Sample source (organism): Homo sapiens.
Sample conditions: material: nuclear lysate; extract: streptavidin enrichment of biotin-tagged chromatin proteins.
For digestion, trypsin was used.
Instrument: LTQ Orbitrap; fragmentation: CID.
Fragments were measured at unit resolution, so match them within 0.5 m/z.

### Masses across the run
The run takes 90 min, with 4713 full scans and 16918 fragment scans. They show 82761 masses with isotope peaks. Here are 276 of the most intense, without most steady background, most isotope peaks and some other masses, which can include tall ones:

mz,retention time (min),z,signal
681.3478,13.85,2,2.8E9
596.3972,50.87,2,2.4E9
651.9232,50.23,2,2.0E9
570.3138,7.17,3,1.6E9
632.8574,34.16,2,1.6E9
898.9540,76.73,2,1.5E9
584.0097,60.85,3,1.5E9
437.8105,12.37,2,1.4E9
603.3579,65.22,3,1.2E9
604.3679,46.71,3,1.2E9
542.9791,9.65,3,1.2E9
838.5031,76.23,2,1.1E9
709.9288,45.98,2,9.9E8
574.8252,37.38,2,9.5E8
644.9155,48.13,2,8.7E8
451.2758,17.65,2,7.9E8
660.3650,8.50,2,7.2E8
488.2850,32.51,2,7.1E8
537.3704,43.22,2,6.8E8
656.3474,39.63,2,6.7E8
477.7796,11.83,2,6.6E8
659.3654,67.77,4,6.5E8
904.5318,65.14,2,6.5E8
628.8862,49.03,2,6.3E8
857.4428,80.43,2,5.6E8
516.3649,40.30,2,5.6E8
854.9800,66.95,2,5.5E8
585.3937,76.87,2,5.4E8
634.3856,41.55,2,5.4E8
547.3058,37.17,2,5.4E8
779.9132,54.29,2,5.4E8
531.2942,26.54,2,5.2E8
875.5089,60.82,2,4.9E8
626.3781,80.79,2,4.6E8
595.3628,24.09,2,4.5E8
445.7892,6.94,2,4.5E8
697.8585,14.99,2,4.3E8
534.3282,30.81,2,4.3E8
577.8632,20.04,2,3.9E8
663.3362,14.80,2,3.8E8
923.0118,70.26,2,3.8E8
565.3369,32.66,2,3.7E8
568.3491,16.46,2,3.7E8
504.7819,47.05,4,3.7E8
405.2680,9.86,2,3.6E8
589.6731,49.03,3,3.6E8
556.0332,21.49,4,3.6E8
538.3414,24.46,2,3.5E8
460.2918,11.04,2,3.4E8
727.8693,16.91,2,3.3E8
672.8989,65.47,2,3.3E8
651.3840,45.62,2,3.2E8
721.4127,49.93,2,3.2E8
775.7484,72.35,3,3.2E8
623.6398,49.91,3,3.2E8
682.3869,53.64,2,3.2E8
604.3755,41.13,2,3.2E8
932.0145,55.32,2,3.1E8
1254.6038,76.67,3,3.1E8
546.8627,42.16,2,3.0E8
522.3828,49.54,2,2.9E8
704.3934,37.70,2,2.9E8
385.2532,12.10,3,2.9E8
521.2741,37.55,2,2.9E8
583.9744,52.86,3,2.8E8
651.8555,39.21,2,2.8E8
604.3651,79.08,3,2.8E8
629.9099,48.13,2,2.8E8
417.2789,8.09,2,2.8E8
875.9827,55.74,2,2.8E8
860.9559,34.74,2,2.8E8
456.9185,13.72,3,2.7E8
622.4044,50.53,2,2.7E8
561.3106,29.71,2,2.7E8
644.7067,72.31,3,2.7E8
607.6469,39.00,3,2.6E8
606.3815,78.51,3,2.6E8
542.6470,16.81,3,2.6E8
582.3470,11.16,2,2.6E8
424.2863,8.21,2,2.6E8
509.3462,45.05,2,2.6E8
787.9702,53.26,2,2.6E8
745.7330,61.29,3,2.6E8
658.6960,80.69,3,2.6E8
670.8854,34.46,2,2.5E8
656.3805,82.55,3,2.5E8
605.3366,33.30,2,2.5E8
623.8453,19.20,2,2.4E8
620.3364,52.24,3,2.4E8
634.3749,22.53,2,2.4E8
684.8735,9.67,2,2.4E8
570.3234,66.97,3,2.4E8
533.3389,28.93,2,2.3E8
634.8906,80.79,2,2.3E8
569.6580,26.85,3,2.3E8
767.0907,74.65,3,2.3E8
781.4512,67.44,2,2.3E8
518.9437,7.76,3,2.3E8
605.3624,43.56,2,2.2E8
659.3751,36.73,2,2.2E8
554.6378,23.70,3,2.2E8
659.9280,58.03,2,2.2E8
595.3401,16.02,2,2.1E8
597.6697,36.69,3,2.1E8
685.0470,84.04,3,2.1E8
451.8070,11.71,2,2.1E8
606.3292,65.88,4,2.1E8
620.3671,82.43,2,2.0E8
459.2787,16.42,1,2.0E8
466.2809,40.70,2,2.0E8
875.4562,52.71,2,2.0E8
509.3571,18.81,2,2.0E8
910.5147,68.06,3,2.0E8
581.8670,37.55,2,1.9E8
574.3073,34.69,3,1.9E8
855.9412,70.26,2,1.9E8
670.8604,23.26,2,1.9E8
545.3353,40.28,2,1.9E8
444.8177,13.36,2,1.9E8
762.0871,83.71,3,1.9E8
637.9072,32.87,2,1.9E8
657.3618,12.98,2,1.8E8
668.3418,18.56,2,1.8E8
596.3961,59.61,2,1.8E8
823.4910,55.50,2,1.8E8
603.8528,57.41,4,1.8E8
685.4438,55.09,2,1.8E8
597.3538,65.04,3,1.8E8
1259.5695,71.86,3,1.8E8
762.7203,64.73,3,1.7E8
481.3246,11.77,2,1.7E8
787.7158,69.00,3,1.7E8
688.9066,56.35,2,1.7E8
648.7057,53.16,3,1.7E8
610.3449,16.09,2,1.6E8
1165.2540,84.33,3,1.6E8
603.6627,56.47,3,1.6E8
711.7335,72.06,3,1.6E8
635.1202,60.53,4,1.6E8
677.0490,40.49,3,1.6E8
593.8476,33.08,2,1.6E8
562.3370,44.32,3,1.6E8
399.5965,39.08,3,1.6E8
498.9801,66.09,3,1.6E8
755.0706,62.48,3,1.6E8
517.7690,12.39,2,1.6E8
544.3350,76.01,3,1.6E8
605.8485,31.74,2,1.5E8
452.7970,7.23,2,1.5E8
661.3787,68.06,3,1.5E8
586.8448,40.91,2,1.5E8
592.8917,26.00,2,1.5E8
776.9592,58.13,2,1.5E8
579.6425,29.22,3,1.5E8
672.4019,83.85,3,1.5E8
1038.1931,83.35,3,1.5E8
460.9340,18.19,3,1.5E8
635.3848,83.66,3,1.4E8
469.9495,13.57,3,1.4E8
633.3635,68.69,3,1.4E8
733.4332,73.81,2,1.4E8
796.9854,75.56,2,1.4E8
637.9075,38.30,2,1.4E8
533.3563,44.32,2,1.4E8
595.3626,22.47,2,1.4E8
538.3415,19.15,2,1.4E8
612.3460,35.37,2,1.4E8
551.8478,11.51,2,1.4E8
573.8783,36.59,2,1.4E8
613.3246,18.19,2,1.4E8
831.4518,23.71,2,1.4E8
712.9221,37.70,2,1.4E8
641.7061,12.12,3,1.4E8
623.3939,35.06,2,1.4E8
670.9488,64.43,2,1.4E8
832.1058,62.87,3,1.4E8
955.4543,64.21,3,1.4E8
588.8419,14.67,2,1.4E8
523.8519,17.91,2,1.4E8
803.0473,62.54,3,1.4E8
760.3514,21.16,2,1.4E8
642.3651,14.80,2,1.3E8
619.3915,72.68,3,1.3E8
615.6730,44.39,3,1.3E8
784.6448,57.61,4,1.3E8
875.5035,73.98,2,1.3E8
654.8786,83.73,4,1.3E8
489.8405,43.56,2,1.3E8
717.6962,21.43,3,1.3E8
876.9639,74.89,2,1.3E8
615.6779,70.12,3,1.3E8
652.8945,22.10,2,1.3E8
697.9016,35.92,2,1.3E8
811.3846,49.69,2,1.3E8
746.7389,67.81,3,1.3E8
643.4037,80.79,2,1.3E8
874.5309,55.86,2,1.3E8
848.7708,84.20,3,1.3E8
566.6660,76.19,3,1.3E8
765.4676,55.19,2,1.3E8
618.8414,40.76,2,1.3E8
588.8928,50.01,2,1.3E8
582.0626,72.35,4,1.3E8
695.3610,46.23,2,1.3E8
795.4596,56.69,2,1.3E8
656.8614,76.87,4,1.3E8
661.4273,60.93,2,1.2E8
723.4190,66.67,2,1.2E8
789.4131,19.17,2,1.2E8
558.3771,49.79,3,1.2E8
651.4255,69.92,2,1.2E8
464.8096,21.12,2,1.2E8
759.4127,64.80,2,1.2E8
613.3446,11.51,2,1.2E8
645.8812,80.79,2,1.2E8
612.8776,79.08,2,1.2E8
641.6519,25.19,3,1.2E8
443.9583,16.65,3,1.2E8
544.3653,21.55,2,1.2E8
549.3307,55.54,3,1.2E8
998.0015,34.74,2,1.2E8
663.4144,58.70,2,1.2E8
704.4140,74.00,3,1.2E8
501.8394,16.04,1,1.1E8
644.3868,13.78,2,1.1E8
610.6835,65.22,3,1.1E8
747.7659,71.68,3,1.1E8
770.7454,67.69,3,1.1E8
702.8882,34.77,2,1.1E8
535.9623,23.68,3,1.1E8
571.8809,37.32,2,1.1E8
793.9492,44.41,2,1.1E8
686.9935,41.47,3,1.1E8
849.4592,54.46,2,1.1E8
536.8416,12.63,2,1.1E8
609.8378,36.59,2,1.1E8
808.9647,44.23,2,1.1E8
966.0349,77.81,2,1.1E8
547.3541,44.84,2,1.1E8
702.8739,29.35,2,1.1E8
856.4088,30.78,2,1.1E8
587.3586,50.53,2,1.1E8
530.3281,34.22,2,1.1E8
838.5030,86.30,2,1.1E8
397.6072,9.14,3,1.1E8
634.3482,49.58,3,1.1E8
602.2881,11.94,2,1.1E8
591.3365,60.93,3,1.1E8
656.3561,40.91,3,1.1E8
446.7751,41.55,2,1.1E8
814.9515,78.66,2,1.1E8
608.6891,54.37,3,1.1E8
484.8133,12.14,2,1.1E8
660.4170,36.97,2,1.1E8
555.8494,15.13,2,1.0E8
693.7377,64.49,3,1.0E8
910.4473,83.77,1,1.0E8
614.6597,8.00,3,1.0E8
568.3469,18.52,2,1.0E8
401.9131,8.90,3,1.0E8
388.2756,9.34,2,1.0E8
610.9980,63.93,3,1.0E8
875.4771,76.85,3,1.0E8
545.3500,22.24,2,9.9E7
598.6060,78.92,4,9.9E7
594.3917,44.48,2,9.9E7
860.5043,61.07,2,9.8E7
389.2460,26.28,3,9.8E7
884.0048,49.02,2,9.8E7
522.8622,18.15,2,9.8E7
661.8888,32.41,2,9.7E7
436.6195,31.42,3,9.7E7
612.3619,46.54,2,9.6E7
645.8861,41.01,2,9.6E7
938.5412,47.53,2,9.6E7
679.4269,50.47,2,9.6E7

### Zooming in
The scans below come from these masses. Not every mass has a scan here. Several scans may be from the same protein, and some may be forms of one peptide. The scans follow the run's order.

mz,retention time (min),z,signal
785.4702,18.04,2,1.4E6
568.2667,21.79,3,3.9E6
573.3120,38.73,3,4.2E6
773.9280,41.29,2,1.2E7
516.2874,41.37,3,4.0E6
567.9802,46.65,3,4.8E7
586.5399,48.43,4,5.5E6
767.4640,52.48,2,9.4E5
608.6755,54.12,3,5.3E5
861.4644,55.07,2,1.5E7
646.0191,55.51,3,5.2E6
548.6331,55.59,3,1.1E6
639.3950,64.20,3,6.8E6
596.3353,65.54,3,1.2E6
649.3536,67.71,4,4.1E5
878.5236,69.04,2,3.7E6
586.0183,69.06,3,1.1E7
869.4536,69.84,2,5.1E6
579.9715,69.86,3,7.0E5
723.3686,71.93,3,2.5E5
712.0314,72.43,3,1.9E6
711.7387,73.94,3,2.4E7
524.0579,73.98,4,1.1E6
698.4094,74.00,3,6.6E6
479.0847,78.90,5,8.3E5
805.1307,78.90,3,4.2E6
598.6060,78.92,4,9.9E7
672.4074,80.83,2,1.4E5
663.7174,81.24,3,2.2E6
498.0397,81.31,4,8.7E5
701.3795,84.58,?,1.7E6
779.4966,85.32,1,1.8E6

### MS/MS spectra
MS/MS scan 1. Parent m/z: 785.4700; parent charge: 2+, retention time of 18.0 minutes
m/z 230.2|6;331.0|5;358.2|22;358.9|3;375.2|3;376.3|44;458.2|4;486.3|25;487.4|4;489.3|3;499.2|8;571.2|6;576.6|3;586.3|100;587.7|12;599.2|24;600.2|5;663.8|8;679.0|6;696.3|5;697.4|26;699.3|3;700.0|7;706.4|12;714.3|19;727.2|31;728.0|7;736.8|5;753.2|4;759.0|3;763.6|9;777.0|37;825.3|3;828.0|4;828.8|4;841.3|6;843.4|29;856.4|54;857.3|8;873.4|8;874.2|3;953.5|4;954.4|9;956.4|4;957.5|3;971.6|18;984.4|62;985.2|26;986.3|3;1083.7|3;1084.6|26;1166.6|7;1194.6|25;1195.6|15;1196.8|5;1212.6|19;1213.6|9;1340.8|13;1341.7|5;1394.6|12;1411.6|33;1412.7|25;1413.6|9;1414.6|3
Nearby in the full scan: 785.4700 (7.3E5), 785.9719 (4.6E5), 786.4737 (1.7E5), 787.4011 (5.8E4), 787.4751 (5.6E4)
Best hit: [TMT6plex]-QQLQEQPLK[TMT6plex]
Probability correct: 99%
Source protein: Circadian clock protein PASD1 (PASD1, Q8IV76)
Fragment ions: b1 (358.2) | y1 (376.3) | a2 (458.2) | b2 (486.3) | b2+i (487.4) | y2 (489.3) | y3 (586.3) | b3 (599.2) | b3+i (600.2) | y4-NH3 (697.4) | a4 (699.3) | y4 (714.3) | b4 (727.2) | y5 (843.4) | b5 (856.4) | b5+i (857.3) | y6-H2O (953.5) | y6-NH3 (954.4) | a6 (956.4) | y6 (971.6) | b6 (984.4) | y7 (1084.6) | a8 (1166.6) | b8 (1194.6) | b8+i (1195.6) | y8 (1212.6) | y8+i (1213.6)

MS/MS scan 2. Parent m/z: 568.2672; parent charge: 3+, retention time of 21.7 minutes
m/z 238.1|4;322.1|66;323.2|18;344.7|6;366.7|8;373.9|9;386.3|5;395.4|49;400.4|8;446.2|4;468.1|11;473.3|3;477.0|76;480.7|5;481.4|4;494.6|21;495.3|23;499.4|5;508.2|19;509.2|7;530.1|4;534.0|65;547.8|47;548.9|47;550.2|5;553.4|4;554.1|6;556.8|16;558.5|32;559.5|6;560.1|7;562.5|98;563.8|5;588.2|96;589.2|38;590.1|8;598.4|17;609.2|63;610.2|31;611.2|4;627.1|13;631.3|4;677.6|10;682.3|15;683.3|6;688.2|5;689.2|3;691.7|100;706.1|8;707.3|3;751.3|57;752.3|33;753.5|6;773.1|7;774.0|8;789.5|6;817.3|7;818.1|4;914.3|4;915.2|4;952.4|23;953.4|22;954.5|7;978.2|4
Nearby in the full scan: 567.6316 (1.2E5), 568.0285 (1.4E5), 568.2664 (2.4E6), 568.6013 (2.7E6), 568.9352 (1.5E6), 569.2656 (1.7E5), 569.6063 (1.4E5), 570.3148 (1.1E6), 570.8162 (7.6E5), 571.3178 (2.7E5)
Best hit: [TMT6plex]-ENDYYT[Dehydrated]PTGEFR
Probability correct: 90%
Source protein: Dolichyl-diphosphooligosaccharide--protein glycosyltransferase subunit STT3A (STT3A, P46977)
Fragment ions: y2 (322.1) | y7²⁺ (395.4) | b2 (473.3) | y8²⁺ (477.0) | y4 (508.2) | y4+i (509.2) | b7²⁺ (547.8) | y9²⁺ (558.5) | prec-H2O³⁺ (562.5) | b3 (588.2) | b3+i (589.2) | b8²⁺ (598.4) | y5 (609.2) | y5+i (610.2) | b9²⁺ (627.1) | b10-H2O²⁺ (682.3) | b10²⁺ (691.7) | b4 (751.3) | b4+i (752.3) | b5 (914.3) | y8 (952.4)

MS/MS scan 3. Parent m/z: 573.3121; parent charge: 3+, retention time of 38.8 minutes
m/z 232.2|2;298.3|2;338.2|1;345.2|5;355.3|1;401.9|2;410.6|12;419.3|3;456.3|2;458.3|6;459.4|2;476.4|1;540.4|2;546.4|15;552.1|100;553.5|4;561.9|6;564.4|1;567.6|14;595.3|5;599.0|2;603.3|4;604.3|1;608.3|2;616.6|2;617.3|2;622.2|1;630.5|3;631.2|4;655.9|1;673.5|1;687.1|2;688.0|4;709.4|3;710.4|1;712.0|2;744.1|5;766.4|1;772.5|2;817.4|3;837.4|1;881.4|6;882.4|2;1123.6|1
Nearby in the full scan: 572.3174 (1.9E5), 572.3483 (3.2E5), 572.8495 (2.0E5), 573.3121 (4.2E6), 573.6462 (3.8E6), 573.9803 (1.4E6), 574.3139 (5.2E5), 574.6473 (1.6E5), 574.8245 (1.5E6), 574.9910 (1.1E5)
Best hit: [TMT6plex]-IIM[Oxidation]YDQNHLLGR
Probability correct: 99%
Source protein: RNA polymerase-associated protein CTR9 homolog (CTR9, Q6PD62)
Fragment ions: y2 (232.2) | y5²⁺ (298.3) | y3 (345.2) | y7-NH3²⁺ or y7-H2O²⁺ (410.6) | y7²⁺ (419.3) | y4 (458.3) | y4+i (459.4) | b7-H2O²⁺ (553.5) | prec-H2O³⁺ (567.6) | y5 (595.3) | b3 (603.3) | b3+i (604.3) | y6 (709.4) | y6+i (710.4) | b10²⁺ (744.1) | b5 (881.4) | b5+i (882.4)

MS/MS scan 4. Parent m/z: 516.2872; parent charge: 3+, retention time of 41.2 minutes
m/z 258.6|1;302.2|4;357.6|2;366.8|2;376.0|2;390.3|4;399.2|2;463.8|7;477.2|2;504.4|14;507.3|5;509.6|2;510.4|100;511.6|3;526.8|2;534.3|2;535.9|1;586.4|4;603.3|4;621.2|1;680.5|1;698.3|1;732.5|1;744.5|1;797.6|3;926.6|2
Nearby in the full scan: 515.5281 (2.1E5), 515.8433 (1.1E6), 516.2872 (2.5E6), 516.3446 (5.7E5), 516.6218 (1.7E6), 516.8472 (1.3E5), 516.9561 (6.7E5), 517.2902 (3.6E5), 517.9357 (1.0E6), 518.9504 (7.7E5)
Best hit: [TMT6plex]-SFFSVESGTK[TMT6plex]
Probability correct: 99%
Source protein: Zinc finger protein 638 (ZNF638, Q14966)
Fragment ions: y5-H2O²⁺ (366.8) | b5-H2O²⁺ (390.3) | b6²⁺ (463.8) | b7²⁺ (507.3) | prec-H2O³⁺ (510.4) | b9²⁺ (586.4) | y4-H2O (603.3) | b5 (797.6) | b6 (926.6)

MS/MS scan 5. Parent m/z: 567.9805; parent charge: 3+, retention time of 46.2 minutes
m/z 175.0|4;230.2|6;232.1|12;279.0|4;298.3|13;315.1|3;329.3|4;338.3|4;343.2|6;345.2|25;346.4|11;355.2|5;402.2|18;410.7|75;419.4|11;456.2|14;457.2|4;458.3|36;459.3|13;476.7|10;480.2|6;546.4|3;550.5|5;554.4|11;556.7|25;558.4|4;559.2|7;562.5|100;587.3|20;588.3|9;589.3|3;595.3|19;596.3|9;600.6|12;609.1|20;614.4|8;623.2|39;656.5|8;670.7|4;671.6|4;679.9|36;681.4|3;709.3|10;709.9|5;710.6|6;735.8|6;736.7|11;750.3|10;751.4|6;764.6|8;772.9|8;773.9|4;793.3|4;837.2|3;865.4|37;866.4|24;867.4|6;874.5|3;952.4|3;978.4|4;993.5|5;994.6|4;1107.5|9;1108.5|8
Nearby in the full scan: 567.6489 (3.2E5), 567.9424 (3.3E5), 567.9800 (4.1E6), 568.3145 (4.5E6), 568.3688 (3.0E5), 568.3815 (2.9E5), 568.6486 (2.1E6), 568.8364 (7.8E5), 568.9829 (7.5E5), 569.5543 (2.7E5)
Compared with scan 3, this peptide measures about 15.99 Da lighter. The peaks in common include scan 3's y2, y3, y4, y5, y5²⁺, y6 and y7²⁺. Moved by the same mass, divided by the ion's charge: that scan's b3 to 587.3, b5 to 865.4, b10²⁺ to 735.8.
Best hit: [TMT6plex]-IIMYDQNHLLGR
Probability correct: 99%
Source protein: RNA polymerase-associated protein CTR9 homolog (CTR9, Q6PD62)
Fragment ions: y1 (175.0) | y2 (232.1) | y5²⁺ (298.3) | a1 (315.1) | b1 (343.2) | y3 (345.2) | y6²⁺ (355.2) | y7²⁺ (419.4) | b2 (456.2) | b2+i (457.2) | y4 (458.3) | y4+i (459.3) | y8²⁺ (476.7) | b7²⁺ (554.4) | y9²⁺ (558.4) | b3 (587.3) | b3+i (588.3) | y5 (595.3) | y5+i (596.3) | b8²⁺ (623.2) | y6 (709.3) | b10²⁺ (735.8) | b4 (750.3) | b4+i (751.4) | b11²⁺ (764.6) | b5 (865.4) | b5+i (866.4) | y8 (952.4) | b6 (993.5) | b7 (1107.5) | b7+i (1108.5)

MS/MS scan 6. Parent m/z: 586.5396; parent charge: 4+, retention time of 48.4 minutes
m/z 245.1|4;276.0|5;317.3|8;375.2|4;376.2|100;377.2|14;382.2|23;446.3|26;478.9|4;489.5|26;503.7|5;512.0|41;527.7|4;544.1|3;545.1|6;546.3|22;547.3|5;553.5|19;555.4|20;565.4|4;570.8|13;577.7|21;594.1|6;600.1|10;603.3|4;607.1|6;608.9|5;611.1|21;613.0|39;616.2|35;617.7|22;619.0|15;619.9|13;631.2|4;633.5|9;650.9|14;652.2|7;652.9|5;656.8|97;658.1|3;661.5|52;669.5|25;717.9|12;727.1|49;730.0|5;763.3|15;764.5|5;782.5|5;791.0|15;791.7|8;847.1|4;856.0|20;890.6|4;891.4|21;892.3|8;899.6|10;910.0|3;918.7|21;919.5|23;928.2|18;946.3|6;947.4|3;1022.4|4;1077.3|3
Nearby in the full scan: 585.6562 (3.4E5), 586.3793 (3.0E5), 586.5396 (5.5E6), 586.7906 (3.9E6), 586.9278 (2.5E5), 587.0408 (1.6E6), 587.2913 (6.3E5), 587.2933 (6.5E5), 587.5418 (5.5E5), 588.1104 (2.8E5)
Best hit: [TMT6plex]-GEEAFQMSEVDEESGLK[TMT6plex]
Probability correct: 99%
Source protein: Zinc finger protein 638 (ZNF638, Q14966)
Fragment ions: y2²⁺ (245.1) | y4²⁺ (317.3) | y1 (376.2) | y1+i (377.2) | b5²⁺ or y5²⁺ (382.2) | y6²⁺ or b6²⁺ (446.3) | y7²⁺ (503.7) | b7²⁺ (512.0) | b3 (545.1) | y3 (546.3) | y3+i (547.3) | y8²⁺ (553.5) | b8²⁺ (555.4) | b4 (616.2) | y9²⁺ (617.7) | y4 (633.5) | y10²⁺ (661.5) | b10²⁺ (669.5) | b11-H2O²⁺ or y11-H2O²⁺ (717.9) | y11²⁺ or b11²⁺ (727.1) | b5 (763.3) | y12²⁺ (791.0) | b13²⁺ (856.0) | b6 or y6 (891.4) | b14²⁺ or y14²⁺ (899.6) | b15²⁺ (928.2) | b7 (1022.4)

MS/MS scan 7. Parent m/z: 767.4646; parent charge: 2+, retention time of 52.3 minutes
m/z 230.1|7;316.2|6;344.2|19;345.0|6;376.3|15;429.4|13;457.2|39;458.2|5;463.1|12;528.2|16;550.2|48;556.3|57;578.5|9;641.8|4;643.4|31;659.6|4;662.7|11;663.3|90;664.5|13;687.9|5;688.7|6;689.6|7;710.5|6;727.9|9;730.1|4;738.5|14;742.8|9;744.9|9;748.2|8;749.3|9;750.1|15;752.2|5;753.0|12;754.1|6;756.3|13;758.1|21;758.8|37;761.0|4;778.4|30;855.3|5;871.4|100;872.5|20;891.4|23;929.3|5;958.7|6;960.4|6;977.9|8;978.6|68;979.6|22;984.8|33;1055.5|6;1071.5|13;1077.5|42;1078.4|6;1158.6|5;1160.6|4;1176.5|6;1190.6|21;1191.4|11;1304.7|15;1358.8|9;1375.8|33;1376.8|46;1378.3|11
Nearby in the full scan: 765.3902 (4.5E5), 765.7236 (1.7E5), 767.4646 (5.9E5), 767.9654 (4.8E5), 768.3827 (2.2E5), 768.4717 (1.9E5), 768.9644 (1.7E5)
Best hit: [TMT6plex]-NLVSLDISSK[TMT6plex]
Probability correct: 99%
Source protein: Zinc finger protein 813 (ZNF813, Q6ZN06) (or a close relative)
Fragment ions: a1 (316.2) | b1 (344.2) | y1 (376.3) | a2 (429.4) | b2 (457.2) | b2+i (458.2) | y2 (463.1) | a3 (528.2) | y3 (550.2) | b3 (556.3) | b4 (643.4) | y4 (663.3) | y4+i (664.5) | b5-H2O (738.5) | b5 (756.3) | prec-H2O²⁺ (758.8) | y5 (778.4) | b6 (871.4) | b6+i (872.5) | y6 (891.4) | y7-H2O (960.4) | y7 (978.6) | y7+i (979.6) | b8 (1071.5) | y8 (1077.5) | y8+i (1078.4) | b9 (1158.6) | y9 (1190.6)

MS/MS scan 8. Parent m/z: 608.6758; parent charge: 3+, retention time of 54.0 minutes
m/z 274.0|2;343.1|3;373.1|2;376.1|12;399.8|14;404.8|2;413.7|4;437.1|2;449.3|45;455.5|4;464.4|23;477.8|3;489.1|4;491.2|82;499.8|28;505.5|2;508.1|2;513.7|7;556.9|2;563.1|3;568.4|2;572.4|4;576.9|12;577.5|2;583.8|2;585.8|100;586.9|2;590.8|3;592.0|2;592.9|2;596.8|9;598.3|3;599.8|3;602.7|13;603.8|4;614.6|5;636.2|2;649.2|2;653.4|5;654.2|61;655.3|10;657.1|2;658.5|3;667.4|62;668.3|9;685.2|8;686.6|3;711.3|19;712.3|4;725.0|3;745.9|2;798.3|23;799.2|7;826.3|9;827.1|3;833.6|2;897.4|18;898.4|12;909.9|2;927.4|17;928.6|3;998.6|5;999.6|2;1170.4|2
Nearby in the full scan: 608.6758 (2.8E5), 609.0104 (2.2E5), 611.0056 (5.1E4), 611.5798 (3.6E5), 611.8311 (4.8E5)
Best hit: [TMT6plex]-NLEVIVTN[Deamidated]GYDK[TMT6plex]
Probability correct: 95%
Source protein: Acyl-CoA-binding domain-containing protein 5 (ACBD5, Q5T8D3)
Fragment ions: y1 (376.1) | b5²⁺ (399.8) | y5²⁺ (413.7) | b6²⁺ (449.3) | y6²⁺ (464.4) | y2 (491.2) | b7²⁺ (499.8) | y7²⁺ (513.7) | b9-H2O²⁺ (576.9) | b9²⁺ (585.8) | prec-H2O³⁺ (602.7) | y3 (654.2) | y3+i (655.3) | b10²⁺ (667.4) | b4 (685.2) | y4 (711.3) | y4+i (712.3) | b11²⁺ (725.0) | b5 (798.3) | b5+i (799.2) | y5 (826.3) | y5+i (827.1) | b6 (897.4) | b6+i (898.4) | y6 (927.4) | y6+i (928.6) | b7 (998.6) | b7+i (999.6) | b9 (1170.4)

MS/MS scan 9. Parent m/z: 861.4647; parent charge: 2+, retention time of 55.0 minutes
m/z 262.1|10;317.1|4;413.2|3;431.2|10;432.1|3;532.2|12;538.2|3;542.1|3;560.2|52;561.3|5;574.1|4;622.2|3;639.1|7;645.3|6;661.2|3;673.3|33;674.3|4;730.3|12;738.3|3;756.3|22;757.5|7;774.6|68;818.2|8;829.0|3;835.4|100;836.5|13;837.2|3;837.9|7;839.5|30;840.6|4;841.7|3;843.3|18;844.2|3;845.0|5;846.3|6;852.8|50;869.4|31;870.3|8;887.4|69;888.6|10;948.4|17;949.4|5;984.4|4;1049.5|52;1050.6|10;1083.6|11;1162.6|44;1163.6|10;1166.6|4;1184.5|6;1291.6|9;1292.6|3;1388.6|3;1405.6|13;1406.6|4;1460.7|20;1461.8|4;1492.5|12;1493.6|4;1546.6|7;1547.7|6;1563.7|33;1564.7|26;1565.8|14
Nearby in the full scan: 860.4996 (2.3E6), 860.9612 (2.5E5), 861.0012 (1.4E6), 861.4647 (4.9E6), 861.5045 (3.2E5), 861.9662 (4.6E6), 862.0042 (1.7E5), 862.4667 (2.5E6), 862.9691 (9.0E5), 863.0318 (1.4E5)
Best hit: [TMT6plex]-SNEITIPVTFESR
Probability correct: 99%
Source protein: Heat shock protein beta-1 (HSPB1, P04792)
Fragment ions: y2 (262.1) | b1 (317.1) | b2-H2O (413.2) | b2 (431.2) | b2+i (432.1) | a3 (532.2) | y4 (538.2) | b3-H2O (542.1) | b3 (560.2) | b3+i (561.3) | y5-NH3 (622.2) | y5 (639.1) | a4 (645.3) | b4 (673.3) | b4+i (674.3) | y6 (738.3) | b5-H2O (756.3) | b5-H2O+i (757.5) | y7 (835.4) | y7+i (836.5) | prec-H2O²⁺ (852.8) | b6-H2O (869.4) | b6-H2O+i (870.3) | b6 (887.4) | b6+i (888.6) | y8 (948.4) | y8+i (949.4) | b7 (984.4) | y9 (1049.5) | y9+i (1050.6) | b8 (1083.6) | y10 (1162.6) | y10+i (1163.6) | b9-H2O (1166.6) | b9 (1184.5) | y11 (1291.6) | y11+i (1292.6) | y12-NH3 (1388.6) | y12 (1405.6) | y12+i (1406.6) | b11 (1460.7) | b11+i (1461.8) | b12 (1547.7)

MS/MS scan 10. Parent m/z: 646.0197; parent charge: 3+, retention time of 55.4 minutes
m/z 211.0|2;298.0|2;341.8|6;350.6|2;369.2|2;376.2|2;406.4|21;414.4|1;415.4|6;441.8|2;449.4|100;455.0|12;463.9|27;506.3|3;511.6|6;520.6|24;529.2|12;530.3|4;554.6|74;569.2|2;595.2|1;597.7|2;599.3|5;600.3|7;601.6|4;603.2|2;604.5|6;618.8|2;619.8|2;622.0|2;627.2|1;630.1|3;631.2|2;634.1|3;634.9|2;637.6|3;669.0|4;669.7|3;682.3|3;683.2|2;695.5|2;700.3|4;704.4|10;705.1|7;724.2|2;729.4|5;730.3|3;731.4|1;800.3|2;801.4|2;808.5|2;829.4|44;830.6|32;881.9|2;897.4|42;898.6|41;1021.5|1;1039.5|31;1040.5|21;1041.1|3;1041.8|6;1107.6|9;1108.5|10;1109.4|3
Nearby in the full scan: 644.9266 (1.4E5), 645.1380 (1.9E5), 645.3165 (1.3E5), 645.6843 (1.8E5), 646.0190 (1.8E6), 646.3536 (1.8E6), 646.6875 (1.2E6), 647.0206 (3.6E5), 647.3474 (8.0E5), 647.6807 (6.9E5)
Best hit: [TMT6plex]-ALGQTEPLPAEAPWAR
Probability correct: 99%
Source protein: Rho guanine nucleotide exchange factor 2 (ARHGEF2, Q92974)
Fragment ions: y8²⁺ (449.4) | b7²⁺ (463.9) | b8²⁺ (520.6) | y4 (529.2) | y4+i (530.3) | y10²⁺ (554.6) | b4 (599.3) | y5 (600.3) | b10²⁺ (604.5) | y11²⁺ (618.8) | y12²⁺ (669.7) | b5-H2O (682.3) | b5 (700.3) | b12²⁺ (704.4) | y6 (729.4) | y6+i (730.3) | b6 (829.4) | y8 (897.4) | b8 (1039.5) | b8+i (1040.5) | y10 (1107.6)

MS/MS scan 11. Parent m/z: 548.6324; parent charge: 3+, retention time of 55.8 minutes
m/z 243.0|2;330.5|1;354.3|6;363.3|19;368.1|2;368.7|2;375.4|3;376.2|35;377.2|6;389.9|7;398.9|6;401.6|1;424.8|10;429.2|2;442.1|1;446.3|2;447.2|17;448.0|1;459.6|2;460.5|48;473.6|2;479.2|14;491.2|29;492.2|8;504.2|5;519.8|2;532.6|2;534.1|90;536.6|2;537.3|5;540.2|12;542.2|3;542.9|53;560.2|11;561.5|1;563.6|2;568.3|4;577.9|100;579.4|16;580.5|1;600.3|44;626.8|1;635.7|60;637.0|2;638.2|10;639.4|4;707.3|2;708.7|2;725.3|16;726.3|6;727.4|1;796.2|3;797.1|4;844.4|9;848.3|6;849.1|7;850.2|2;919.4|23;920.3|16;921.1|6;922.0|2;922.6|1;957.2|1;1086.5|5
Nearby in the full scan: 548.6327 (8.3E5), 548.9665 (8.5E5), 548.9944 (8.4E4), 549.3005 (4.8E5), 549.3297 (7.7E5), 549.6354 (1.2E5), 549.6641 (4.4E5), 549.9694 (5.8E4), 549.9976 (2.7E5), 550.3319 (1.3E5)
Best hit: [TMT6plex]-NYMPLAFSDK[TMT6plex]
Probability correct: 99%
Source protein: Dynactin subunit 4 (DCTN4, Q9UJW0)
Fragment ions: y4²⁺ (363.3) | y1 (376.2) | y1+i (377.2) | y5²⁺ (398.9) | b5²⁺ (424.8) | y6-H2O²⁺ (446.3) | b6²⁺ (460.5) | a2 (479.2) | y2 (491.2) | y2+i (492.2) | b7²⁺ (534.1) | prec-H2O³⁺ (542.9) | y3-H2O or y8-H2O²⁺ (560.2) | b8-H2O²⁺ (568.3) | b3 (638.2) | b3+i (639.4) | y4 (725.3) | y4+i (726.3) | b5 (848.3) | b6 (919.4) | b6+i (920.3)

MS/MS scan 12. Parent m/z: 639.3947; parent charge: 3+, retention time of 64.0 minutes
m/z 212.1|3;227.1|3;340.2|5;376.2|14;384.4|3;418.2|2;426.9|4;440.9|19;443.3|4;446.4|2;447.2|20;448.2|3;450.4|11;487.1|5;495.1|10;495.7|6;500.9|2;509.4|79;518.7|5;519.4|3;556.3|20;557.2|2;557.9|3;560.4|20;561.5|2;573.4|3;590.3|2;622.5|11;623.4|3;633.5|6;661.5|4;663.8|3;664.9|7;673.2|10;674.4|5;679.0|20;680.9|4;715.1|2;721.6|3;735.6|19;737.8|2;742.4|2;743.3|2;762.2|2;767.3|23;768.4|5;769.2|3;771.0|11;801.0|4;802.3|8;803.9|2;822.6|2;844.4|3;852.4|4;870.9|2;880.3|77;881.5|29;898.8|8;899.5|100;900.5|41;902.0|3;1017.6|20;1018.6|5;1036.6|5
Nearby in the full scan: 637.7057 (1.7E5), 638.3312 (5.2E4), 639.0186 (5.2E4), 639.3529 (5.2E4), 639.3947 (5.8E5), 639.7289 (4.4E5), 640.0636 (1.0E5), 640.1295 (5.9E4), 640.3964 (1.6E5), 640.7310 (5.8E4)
Best hit: [TMT6plex]-GGVLPNIHPELLAK[TMT6plex]
Probability correct: 99%
Source protein: Core histone macro-H2A.1 (MACROH2A1, O75367)
Fragment ions: y1 (376.2) | b7²⁺ (440.9) | b3 (443.3) | y2 (447.2) | y2+i (448.2) | y6²⁺ (450.4) | b8²⁺ (509.4) | y7²⁺ (518.7) | b4 (556.3) | b4+i (557.2) | b9²⁺ (557.9) | y3 (560.4) | y3+i (561.5) | b10²⁺ (622.5) | y4 (673.2) | y4+i (674.4) | b11²⁺ (679.0) | y10²⁺ (680.9) | b12²⁺ (735.6) | b6 (767.3) | b6+i (768.4) | b13²⁺ (771.0) | y5 (802.3) | b7 (880.3) | b7+i (881.5) | y6 (899.5) | y6+i (900.5) | b8 (1017.6) | y7 (1036.6)

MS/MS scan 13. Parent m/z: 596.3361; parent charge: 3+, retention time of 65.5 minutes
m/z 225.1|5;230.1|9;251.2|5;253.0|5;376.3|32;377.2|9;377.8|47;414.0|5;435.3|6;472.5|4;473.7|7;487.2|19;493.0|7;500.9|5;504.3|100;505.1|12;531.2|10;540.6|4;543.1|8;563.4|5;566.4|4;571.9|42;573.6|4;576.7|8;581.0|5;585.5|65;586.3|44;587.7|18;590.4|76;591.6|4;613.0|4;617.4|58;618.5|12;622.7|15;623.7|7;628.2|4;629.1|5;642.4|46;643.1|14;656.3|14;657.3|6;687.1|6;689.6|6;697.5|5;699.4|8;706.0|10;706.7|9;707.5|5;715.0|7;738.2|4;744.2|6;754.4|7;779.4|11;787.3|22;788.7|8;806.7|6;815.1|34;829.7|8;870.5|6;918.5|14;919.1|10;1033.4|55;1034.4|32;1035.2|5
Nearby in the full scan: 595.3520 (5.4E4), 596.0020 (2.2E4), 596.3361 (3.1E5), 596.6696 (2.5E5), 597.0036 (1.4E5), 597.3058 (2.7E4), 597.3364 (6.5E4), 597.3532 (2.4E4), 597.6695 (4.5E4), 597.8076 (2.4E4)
Best hit: [TMT6plex]-ALELMMDHLQK[TMT6plex]
Probability correct: 99%
Source protein: Circadian clock protein PASD1 (PASD1, Q8IV76)
Fragment ions: y1 (376.3) | y1+i (377.2) | y4²⁺ or y7³⁺ (377.8) | y5²⁺ (435.3) | y2-NH3 (487.2) | y6²⁺ (500.9) | y2 (504.3) | y2+i (505.1) | y7²⁺ (566.4) | b8²⁺ (585.5) | prec-H2O³⁺ (590.4) | y3 (617.4) | y3+i (618.5) | y8²⁺ (622.7) | b9²⁺ (642.4) | b4 (656.3) | b4+i (657.3) | b10²⁺ (706.7) | y4 (754.4) | b5 (787.3) | b6 (918.5) | b7 (1033.4) | b7+i (1034.4)

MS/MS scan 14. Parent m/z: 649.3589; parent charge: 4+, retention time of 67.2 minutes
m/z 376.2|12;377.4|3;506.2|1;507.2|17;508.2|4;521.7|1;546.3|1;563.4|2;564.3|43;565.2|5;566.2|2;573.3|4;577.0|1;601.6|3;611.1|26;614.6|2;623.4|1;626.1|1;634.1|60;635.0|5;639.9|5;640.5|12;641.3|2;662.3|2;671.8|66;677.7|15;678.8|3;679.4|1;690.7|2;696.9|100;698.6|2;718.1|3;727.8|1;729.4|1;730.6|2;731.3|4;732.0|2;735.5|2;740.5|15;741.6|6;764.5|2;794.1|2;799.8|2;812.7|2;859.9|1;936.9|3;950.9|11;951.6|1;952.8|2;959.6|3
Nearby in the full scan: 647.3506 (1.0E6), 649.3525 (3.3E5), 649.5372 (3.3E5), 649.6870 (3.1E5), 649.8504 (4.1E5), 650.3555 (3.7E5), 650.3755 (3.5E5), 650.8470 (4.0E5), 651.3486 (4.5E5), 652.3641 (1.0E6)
Best hit: [TMT6plex]-GTVIHEVHVQMQELSLGMK[TMT6plex]
Probability correct: 99%
Source protein: Transcription factor E4F1 (E4F1, Q66K89)
Fragment ions: y1 (376.2) | y1+i (377.4) | y2 (507.2) | y2+i (508.2) | y3 (564.3) | y3+i (565.2) | b9²⁺ (601.6) | b14³⁺ (611.1) | b15³⁺ (640.5) | b16³⁺ or y4 (677.7) | b17³⁺ (696.9) | b18³⁺ (740.5) | y5 (764.5) | b15-H2O²⁺ or b15-NH3²⁺ (950.9) | b15²⁺ (959.6)

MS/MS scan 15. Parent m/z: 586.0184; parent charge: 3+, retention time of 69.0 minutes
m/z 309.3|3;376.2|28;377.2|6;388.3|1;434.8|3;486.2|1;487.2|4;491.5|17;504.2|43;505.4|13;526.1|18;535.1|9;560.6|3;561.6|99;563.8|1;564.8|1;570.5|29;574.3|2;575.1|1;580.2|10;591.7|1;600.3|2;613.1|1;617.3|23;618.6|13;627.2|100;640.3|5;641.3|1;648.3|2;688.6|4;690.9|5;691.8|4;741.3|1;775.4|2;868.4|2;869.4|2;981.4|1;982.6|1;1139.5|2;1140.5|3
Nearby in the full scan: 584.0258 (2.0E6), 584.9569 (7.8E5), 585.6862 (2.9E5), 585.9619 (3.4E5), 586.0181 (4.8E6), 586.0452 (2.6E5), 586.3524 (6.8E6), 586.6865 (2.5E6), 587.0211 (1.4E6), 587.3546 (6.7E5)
Best hit: [TMT6plex]-ELPAPMLSAIQK[TMT6plex]
Probability correct: 99%
Source protein: Protein MMS22-like (MMS22L, Q6ZRQ5)
Fragment ions: y3²⁺ (309.3) | y1 (376.2) | y1+i (377.2) | b6²⁺ (434.8) | y2-NH3 (487.2) | b7²⁺ (491.5) | y2 (504.2) | y2+i (505.4) | b8-H2O²⁺ or b8-NH3²⁺ (526.1) | b8²⁺ (535.1) | b9-H2O²⁺ (561.6) | b9²⁺ (570.5) | prec-H2O³⁺ (580.2) | y3 (617.3) | b10²⁺ (627.2) | b4 (640.3) | b4+i (641.3) | y5 (775.4) | b6 (868.4) | b7 (981.4) | b9 (1139.5)

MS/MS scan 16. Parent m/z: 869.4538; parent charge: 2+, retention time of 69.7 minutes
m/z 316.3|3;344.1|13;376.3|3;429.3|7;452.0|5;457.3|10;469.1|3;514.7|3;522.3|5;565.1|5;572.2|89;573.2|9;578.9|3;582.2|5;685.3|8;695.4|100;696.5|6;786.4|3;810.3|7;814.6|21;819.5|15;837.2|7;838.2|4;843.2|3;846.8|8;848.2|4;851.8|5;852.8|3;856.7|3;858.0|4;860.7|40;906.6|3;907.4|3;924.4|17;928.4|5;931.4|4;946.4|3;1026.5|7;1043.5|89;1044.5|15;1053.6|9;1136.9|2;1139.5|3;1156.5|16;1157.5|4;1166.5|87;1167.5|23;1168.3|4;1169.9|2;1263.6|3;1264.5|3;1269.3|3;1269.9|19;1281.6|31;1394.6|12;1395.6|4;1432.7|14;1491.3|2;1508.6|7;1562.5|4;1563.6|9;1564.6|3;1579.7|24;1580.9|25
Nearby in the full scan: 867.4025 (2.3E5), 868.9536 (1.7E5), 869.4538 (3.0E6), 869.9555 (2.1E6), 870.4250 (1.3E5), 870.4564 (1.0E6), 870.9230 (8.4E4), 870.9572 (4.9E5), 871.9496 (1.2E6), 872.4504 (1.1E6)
Best hit: [TMT6plex]-NLDLENDILYMR
Probability correct: 99%
Source protein: Centrosomal protein of 290 kDa (CEP290, O15078)
Fragment ions: a1 (316.3) | b1 (344.1) | a2 (429.3) | b2 (457.3) | y3 (469.1) | b3 (572.2) | b3+i (573.2) | y4 (582.2) | b4 (685.3) | y5 (695.4) | y5+i (696.5) | a5 (786.4) | y6 (810.3) | b5 (814.6) | prec-H2O²⁺ (860.7) | y7-NH3 (907.4) | y7 (924.4) | b6 (928.4) | b7-NH3 (1026.5) | b7 (1043.5) | b7+i (1044.5) | y8 (1053.6) | b8-NH3 (1139.5) | b8 (1156.5) | b8+i (1157.5) | y9 (1166.5) | y9+i (1167.5) | y10-H2O (1263.6) | b9 (1269.9) | y10 (1281.6) | y11 (1394.6) | y11+i (1395.6) | b10 (1432.7) | b11 (1563.6) | b11+i (1564.6)

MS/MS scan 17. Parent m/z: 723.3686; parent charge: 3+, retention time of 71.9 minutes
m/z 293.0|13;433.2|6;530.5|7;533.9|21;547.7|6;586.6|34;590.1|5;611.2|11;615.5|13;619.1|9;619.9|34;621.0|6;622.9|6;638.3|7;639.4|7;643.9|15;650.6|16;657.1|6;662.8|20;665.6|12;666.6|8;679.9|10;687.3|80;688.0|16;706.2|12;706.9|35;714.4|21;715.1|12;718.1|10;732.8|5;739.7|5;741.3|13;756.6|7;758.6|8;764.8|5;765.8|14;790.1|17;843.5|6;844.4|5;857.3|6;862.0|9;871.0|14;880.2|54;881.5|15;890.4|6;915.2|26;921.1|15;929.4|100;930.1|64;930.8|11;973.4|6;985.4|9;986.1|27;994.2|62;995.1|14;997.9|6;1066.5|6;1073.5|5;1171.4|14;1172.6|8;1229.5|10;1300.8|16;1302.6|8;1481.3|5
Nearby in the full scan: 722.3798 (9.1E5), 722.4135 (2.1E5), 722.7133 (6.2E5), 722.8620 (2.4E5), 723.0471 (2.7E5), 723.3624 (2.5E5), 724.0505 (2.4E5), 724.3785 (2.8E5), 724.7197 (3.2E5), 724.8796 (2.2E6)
Best hit: [TMT6plex]-VGETAPPNAYTVTDLVEY
Probability correct: 90%
Source protein: Dolichyl-diphosphooligosaccharide--protein glycosyltransferase 48 kDa subunit (DDOST, P39656)
Fragment ions: y2-H2O (293.0) | b9²⁺ (533.9) | b10²⁺ (615.5) | y5 (638.3) | b11²⁺ (665.6) | b5 (687.3) | b12-H2O²⁺ (706.2) | b12²⁺ (715.1) | b13²⁺ (765.8) | b15-H2O²⁺ (871.0) | b15²⁺ (880.2) | b7 (881.5) | b16²⁺ (929.4) | b17²⁺ (994.2) | b9 (1066.5) | b10 (1229.5)

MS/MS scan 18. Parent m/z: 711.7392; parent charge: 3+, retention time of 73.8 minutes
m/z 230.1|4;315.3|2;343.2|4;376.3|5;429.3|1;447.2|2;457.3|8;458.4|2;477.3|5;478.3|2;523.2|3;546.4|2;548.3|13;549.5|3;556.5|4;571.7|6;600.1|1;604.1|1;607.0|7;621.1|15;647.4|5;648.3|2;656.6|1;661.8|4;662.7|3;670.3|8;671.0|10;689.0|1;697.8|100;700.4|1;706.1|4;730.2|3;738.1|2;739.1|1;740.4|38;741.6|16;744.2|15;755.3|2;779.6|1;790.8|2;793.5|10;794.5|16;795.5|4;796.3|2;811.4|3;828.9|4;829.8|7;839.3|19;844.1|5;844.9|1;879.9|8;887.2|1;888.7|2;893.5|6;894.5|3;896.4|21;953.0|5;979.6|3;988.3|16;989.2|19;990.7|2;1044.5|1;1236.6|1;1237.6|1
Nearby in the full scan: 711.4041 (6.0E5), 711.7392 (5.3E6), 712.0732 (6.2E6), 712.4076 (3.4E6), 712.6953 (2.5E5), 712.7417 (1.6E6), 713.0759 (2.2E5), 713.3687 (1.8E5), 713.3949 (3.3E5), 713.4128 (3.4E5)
Best hit: none found

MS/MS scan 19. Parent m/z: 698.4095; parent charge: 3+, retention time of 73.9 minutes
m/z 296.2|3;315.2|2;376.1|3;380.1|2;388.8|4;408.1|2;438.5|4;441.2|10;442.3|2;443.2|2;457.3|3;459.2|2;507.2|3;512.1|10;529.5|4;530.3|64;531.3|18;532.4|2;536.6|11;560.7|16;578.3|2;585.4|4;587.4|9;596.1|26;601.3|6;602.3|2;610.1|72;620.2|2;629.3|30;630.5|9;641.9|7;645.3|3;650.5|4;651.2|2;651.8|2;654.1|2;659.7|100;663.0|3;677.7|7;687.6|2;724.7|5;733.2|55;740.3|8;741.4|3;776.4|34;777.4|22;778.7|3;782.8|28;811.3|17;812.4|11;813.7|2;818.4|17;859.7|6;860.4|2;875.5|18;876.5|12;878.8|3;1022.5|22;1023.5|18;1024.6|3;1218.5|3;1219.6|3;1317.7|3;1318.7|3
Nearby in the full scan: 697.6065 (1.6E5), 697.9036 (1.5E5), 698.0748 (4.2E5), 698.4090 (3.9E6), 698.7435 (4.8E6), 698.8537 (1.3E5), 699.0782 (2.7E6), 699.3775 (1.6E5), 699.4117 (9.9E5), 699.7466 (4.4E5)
Best hit: [TMT6plex]-LNPADAPNPVVFVAT[Dehydrated]K[TMT6plex]
Probability correct: 90%
Source protein: Metastasis-associated protein MTA2 (MTA2, O94776)
Fragment ions: y1 (376.1) | y5²⁺ (388.8) | y2-H2O (441.2) | y2-H2O+i (442.3) | b2 (457.3) | y2 (459.2) | b8²⁺ (512.1) | y3 (530.3) | y3+i (531.3) | y8²⁺ (536.6) | b9²⁺ (560.7) | b10²⁺ (610.1) | y4 (629.3) | y4+i (630.5) | y10²⁺ (641.9) | b11-H2O²⁺ (650.5) | b11²⁺ (659.7) | b12²⁺ (733.2) | b5 (740.3) | b5+i (741.4) | y5 (776.4) | y5+i (777.4) | b13²⁺ (782.8) | b6 (811.3) | b6+i (812.4) | b14²⁺ (818.4) | y6 (875.5) | y6+i (876.5) | b8 (1022.5) | b8+i (1023.5) | b10 (1218.5) | b10+i (1219.6) | b11 (1317.7) | b11+i (1318.7)

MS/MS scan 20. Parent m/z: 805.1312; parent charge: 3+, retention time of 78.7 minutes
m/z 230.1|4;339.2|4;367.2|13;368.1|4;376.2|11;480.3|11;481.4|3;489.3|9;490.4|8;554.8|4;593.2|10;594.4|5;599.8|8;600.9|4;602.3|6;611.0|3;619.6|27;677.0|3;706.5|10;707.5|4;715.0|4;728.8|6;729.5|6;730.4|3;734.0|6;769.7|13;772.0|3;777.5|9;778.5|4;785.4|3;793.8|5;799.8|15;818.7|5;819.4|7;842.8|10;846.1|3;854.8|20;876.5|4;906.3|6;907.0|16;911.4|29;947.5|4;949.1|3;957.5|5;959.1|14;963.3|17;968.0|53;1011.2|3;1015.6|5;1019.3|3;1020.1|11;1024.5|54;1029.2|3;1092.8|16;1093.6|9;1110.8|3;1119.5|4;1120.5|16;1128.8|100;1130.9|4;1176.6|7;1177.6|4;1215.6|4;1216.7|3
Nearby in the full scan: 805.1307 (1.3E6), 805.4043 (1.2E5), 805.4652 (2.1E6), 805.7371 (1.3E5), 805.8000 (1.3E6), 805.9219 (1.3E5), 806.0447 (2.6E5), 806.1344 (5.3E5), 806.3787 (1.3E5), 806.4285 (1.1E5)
Best hit: [TMT6plex]-HILLAVANDEELNQLLK[TMT6plex] with a sodium ion in place of a proton (+21.982 Da); the site is not settled
Probability correct: 90%
Source protein: Core histone macro-H2A.1 (MACROH2A1, O75367) (or a close relative)
Fragment ions: a1 (339.2) | b1 (367.2) | b1+i (368.1) | y1 (376.2) | b2 (480.3) | b2+i (481.4) | y2 (489.3) | y7²⁺ (554.8) | b3 (593.2) | y3 (602.3) | y8²⁺ (619.6) | y9²⁺ (677.0) | b4 (706.5) | b4+i (707.5) | b11²⁺ (728.8) | y10²⁺ (734.0) | y11²⁺ (769.7) | b5 (777.5) | b5+i (778.5) | b12²⁺ (785.4) | b13²⁺ (842.8) | y13²⁺ (854.8) | b6 (876.5) | y14²⁺ (911.4) | b7 (947.5) | y6 (957.5) | b15²⁺ (963.3) | y15²⁺ (968.0) | y16²⁺ (1024.5) | b9 (1176.6) | b9+i (1177.6)

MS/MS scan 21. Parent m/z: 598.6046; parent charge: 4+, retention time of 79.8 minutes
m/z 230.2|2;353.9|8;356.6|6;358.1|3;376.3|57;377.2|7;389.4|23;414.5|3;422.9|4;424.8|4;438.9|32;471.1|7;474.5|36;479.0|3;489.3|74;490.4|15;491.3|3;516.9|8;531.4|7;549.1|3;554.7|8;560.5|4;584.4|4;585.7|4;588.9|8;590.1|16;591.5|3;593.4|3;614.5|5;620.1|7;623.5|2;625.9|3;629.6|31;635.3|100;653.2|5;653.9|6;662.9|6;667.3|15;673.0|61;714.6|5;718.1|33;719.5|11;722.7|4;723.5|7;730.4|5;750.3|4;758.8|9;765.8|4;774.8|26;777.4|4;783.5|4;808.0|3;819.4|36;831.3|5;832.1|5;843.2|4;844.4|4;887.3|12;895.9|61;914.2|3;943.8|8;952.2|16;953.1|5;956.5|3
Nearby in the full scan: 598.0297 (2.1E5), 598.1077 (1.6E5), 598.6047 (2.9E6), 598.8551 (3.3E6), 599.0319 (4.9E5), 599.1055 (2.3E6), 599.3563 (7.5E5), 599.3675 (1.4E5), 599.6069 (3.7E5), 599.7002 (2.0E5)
Against scan 20, the neutral mass is about 21.98 Da lighter. Recurring here: scan 20's b3, b5, y1 and y2. Shifted by that mass, divided by the ion's charge: scan 20's b11²⁺ to 718.1, b12²⁺ to 774.8, b15²⁺ to 952.2, y11²⁺ to 758.8.
Best hit: [TMT6plex]-HILLAVANDEELNQLLK[TMT6plex]
Probability correct: 99%
Source protein: Core histone macro-H2A.1 (MACROH2A1, O75367) (or a close relative)
Fragment ions: y1 (376.3) | y1+i (377.2) | b5²⁺ (389.4) | b6²⁺ (438.9) | b7²⁺ (474.5) | y2 (489.3) | y2+i (490.4) | b8²⁺ (531.4) | b9²⁺ (588.9) | b3 (593.4) | b11²⁺ (718.1) | y4 (730.4) | y11²⁺ (758.8) | b12²⁺ (774.8) | b5 (777.4) | y12²⁺ (808.0) | b14-NH3²⁺ (887.3) | b14²⁺ (895.9) | b15²⁺ (952.2)

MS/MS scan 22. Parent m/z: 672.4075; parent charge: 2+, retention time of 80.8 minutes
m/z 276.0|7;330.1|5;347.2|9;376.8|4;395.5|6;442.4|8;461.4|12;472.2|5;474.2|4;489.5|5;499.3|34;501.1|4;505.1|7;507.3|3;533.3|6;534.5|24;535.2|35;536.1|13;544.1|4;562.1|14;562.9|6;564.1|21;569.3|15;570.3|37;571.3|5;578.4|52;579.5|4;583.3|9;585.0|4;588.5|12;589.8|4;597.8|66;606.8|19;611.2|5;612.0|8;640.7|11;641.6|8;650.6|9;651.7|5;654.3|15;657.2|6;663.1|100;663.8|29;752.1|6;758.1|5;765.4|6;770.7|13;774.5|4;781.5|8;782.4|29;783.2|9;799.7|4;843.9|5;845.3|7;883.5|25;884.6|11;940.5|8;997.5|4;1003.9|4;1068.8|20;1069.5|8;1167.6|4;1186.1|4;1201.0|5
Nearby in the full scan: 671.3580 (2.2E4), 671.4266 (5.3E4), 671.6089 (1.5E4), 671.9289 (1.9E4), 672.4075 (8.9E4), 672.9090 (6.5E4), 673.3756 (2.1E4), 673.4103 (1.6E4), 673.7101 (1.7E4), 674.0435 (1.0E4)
Best hit: not identified

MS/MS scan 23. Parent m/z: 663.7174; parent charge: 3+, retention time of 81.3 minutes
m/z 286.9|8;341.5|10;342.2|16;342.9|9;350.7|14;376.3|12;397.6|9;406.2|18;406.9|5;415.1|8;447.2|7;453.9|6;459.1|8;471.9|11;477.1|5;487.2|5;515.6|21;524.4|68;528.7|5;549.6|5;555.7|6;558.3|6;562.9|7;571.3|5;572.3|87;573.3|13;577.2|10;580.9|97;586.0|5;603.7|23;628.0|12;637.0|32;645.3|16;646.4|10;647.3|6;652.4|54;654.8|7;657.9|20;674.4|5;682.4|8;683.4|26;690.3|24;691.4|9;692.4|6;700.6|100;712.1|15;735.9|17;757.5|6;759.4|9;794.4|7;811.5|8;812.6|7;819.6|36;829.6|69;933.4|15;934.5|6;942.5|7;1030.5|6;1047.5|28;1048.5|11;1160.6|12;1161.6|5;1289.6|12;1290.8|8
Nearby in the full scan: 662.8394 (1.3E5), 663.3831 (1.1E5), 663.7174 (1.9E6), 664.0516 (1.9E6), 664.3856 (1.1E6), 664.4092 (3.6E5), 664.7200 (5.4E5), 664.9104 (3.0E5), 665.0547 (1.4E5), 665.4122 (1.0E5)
Best hit: [TMT6plex]-ISFLENNLEQLT[Dehydrated]K[TMT6plex]
Probability correct: 85%
Source protein: Kinesin-1 heavy chain (KIF5B, P33176) (or a close relative)
Fragment ions: y3²⁺ (286.9) | y4²⁺ (350.7) | y1 (376.3) | y2 (459.1) | y6²⁺ (471.9) | b7²⁺ (524.4) | y7²⁺ (528.7) | y3 (572.3) | y3+i (573.3) | b3 (577.2) | b8²⁺ (580.9) | y8²⁺ (586.0) | b9²⁺ (645.3) | prec-H2O³⁺ (657.9) | y4-H2O (682.4) | y4-NH3 (683.4) | b4 (690.3) | b4+i (691.4) | y4 or b10-H2O²⁺ (700.6) | y5-H2O (811.5) | b5 (819.6) | y5 (829.6) | b6 (933.4) | b6+i (934.5) | y6 (942.5) | b7-NH3 (1030.5) | b7 (1047.5) | b7+i (1048.5) | b8 (1160.6) | b8+i (1161.6) | b9 (1289.6) | b9+i (1290.8)

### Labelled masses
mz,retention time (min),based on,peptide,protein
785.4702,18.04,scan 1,[TMT6plex]-QQLQEQPLK[TMT6plex],PASD1
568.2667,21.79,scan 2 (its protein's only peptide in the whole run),[TMT6plex]-ENDYYT[Dehydrated]PTGEFR,STT3A (rests on one peptide)
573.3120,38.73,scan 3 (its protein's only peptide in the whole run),[TMT6plex]-IIM[Oxidation]YDQNHLLGR,CTR9 (rests on one peptide)
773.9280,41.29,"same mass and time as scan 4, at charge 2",[TMT6plex]-SFFSVESGTK[TMT6plex],ZNF638
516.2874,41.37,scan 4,[TMT6plex]-SFFSVESGTK[TMT6plex],ZNF638
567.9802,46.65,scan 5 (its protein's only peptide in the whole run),[TMT6plex]-IIMYDQNHLLGR,CTR9 (rests on one peptide)
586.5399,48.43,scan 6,[TMT6plex]-GEEAFQMSEVDEESGLK[TMT6plex],ZNF638
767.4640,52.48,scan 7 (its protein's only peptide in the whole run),[TMT6plex]-NLVSLDISSK[TMT6plex],ZNF813 (or a close relative) (rests on one peptide)
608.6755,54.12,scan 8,[TMT6plex]-NLEVIVTN[Deamidated]GYDK[TMT6plex],ACBD5
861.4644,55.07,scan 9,[TMT6plex]-SNEITIPVTFESR,HSPB1
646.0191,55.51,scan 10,[TMT6plex]-ALGQTEPLPAEAPWAR,ARHGEF2
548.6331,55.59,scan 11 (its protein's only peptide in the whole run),[TMT6plex]-NYMPLAFSDK[TMT6plex],DCTN4 (rests on one peptide)
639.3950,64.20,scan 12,[TMT6plex]-GGVLPNIHPELLAK[TMT6plex],MACROH2A1
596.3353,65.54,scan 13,[TMT6plex]-ALELMMDHLQK[TMT6plex],PASD1
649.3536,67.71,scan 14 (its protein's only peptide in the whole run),[TMT6plex]-GTVIHEVHVQMQELSLGMK[TMT6plex],E4F1 (rests on one peptide)
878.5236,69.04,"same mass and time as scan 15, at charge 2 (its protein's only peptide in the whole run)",[TMT6plex]-ELPAPMLSAIQK[TMT6plex],MMS22L (rests on one peptide)
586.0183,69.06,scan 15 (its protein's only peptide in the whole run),[TMT6plex]-ELPAPMLSAIQK[TMT6plex],MMS22L (rests on one peptide)
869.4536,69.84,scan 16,[TMT6plex]-NLDLENDILYMR,CEP290
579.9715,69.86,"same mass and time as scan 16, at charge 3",[TMT6plex]-NLDLENDILYMR,CEP290
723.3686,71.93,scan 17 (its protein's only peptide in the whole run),[TMT6plex]-VGETAPPNAYTVTDLVEY,DDOST (rests on one peptide)
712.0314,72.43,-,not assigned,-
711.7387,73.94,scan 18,not assigned,-
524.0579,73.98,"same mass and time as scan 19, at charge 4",[TMT6plex]-LNPADAPNPVVFVAT[Dehydrated]K[TMT6plex],MTA2
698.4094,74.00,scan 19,[TMT6plex]-LNPADAPNPVVFVAT[Dehydrated]K[TMT6plex],MTA2
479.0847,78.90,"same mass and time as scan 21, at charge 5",[TMT6plex]-HILLAVANDEELNQLLK[TMT6plex],MACROH2A1 (or a close relative)
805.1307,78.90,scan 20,[TMT6plex]-HILLAVANDEELNQLLK[TMT6plex] with a sodium ion in place of a proton (+21.982 Da); the site is not settled,MACROH2A1 (or a close relative)
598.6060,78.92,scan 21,[TMT6plex]-HILLAVANDEELNQLLK[TMT6plex],MACROH2A1 (or a close relative)
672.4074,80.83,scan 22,not assigned,-
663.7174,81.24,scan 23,[TMT6plex]-ISFLENNLEQLT[Dehydrated]K[TMT6plex],KIF5B (or a close relative)
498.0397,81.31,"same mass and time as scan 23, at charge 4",[TMT6plex]-ISFLENNLEQLT[Dehydrated]K[TMT6plex],KIF5B (or a close relative)
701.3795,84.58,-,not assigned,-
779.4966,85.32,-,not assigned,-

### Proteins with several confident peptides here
- Scans 1 and 13: 2 peptides of Circadian clock protein PASD1 (PASD1, Q8IV76). These scans cover residues 401-411 and 565-573 of its 773 residues.
- Scans 4 and 6: 2 peptides of Zinc finger protein 638 (ZNF638, Q14966). These scans cover residues 283-292 and 1875-1891 of its 1978 residues.
- Scans 12, 20 and 21: 2 peptides of Core histone macro-H2A.1 (MACROH2A1, O75367). These scans cover residues 80-96 and 103-116 of its 369 residues. 1 of the peptides could also come from a close relative.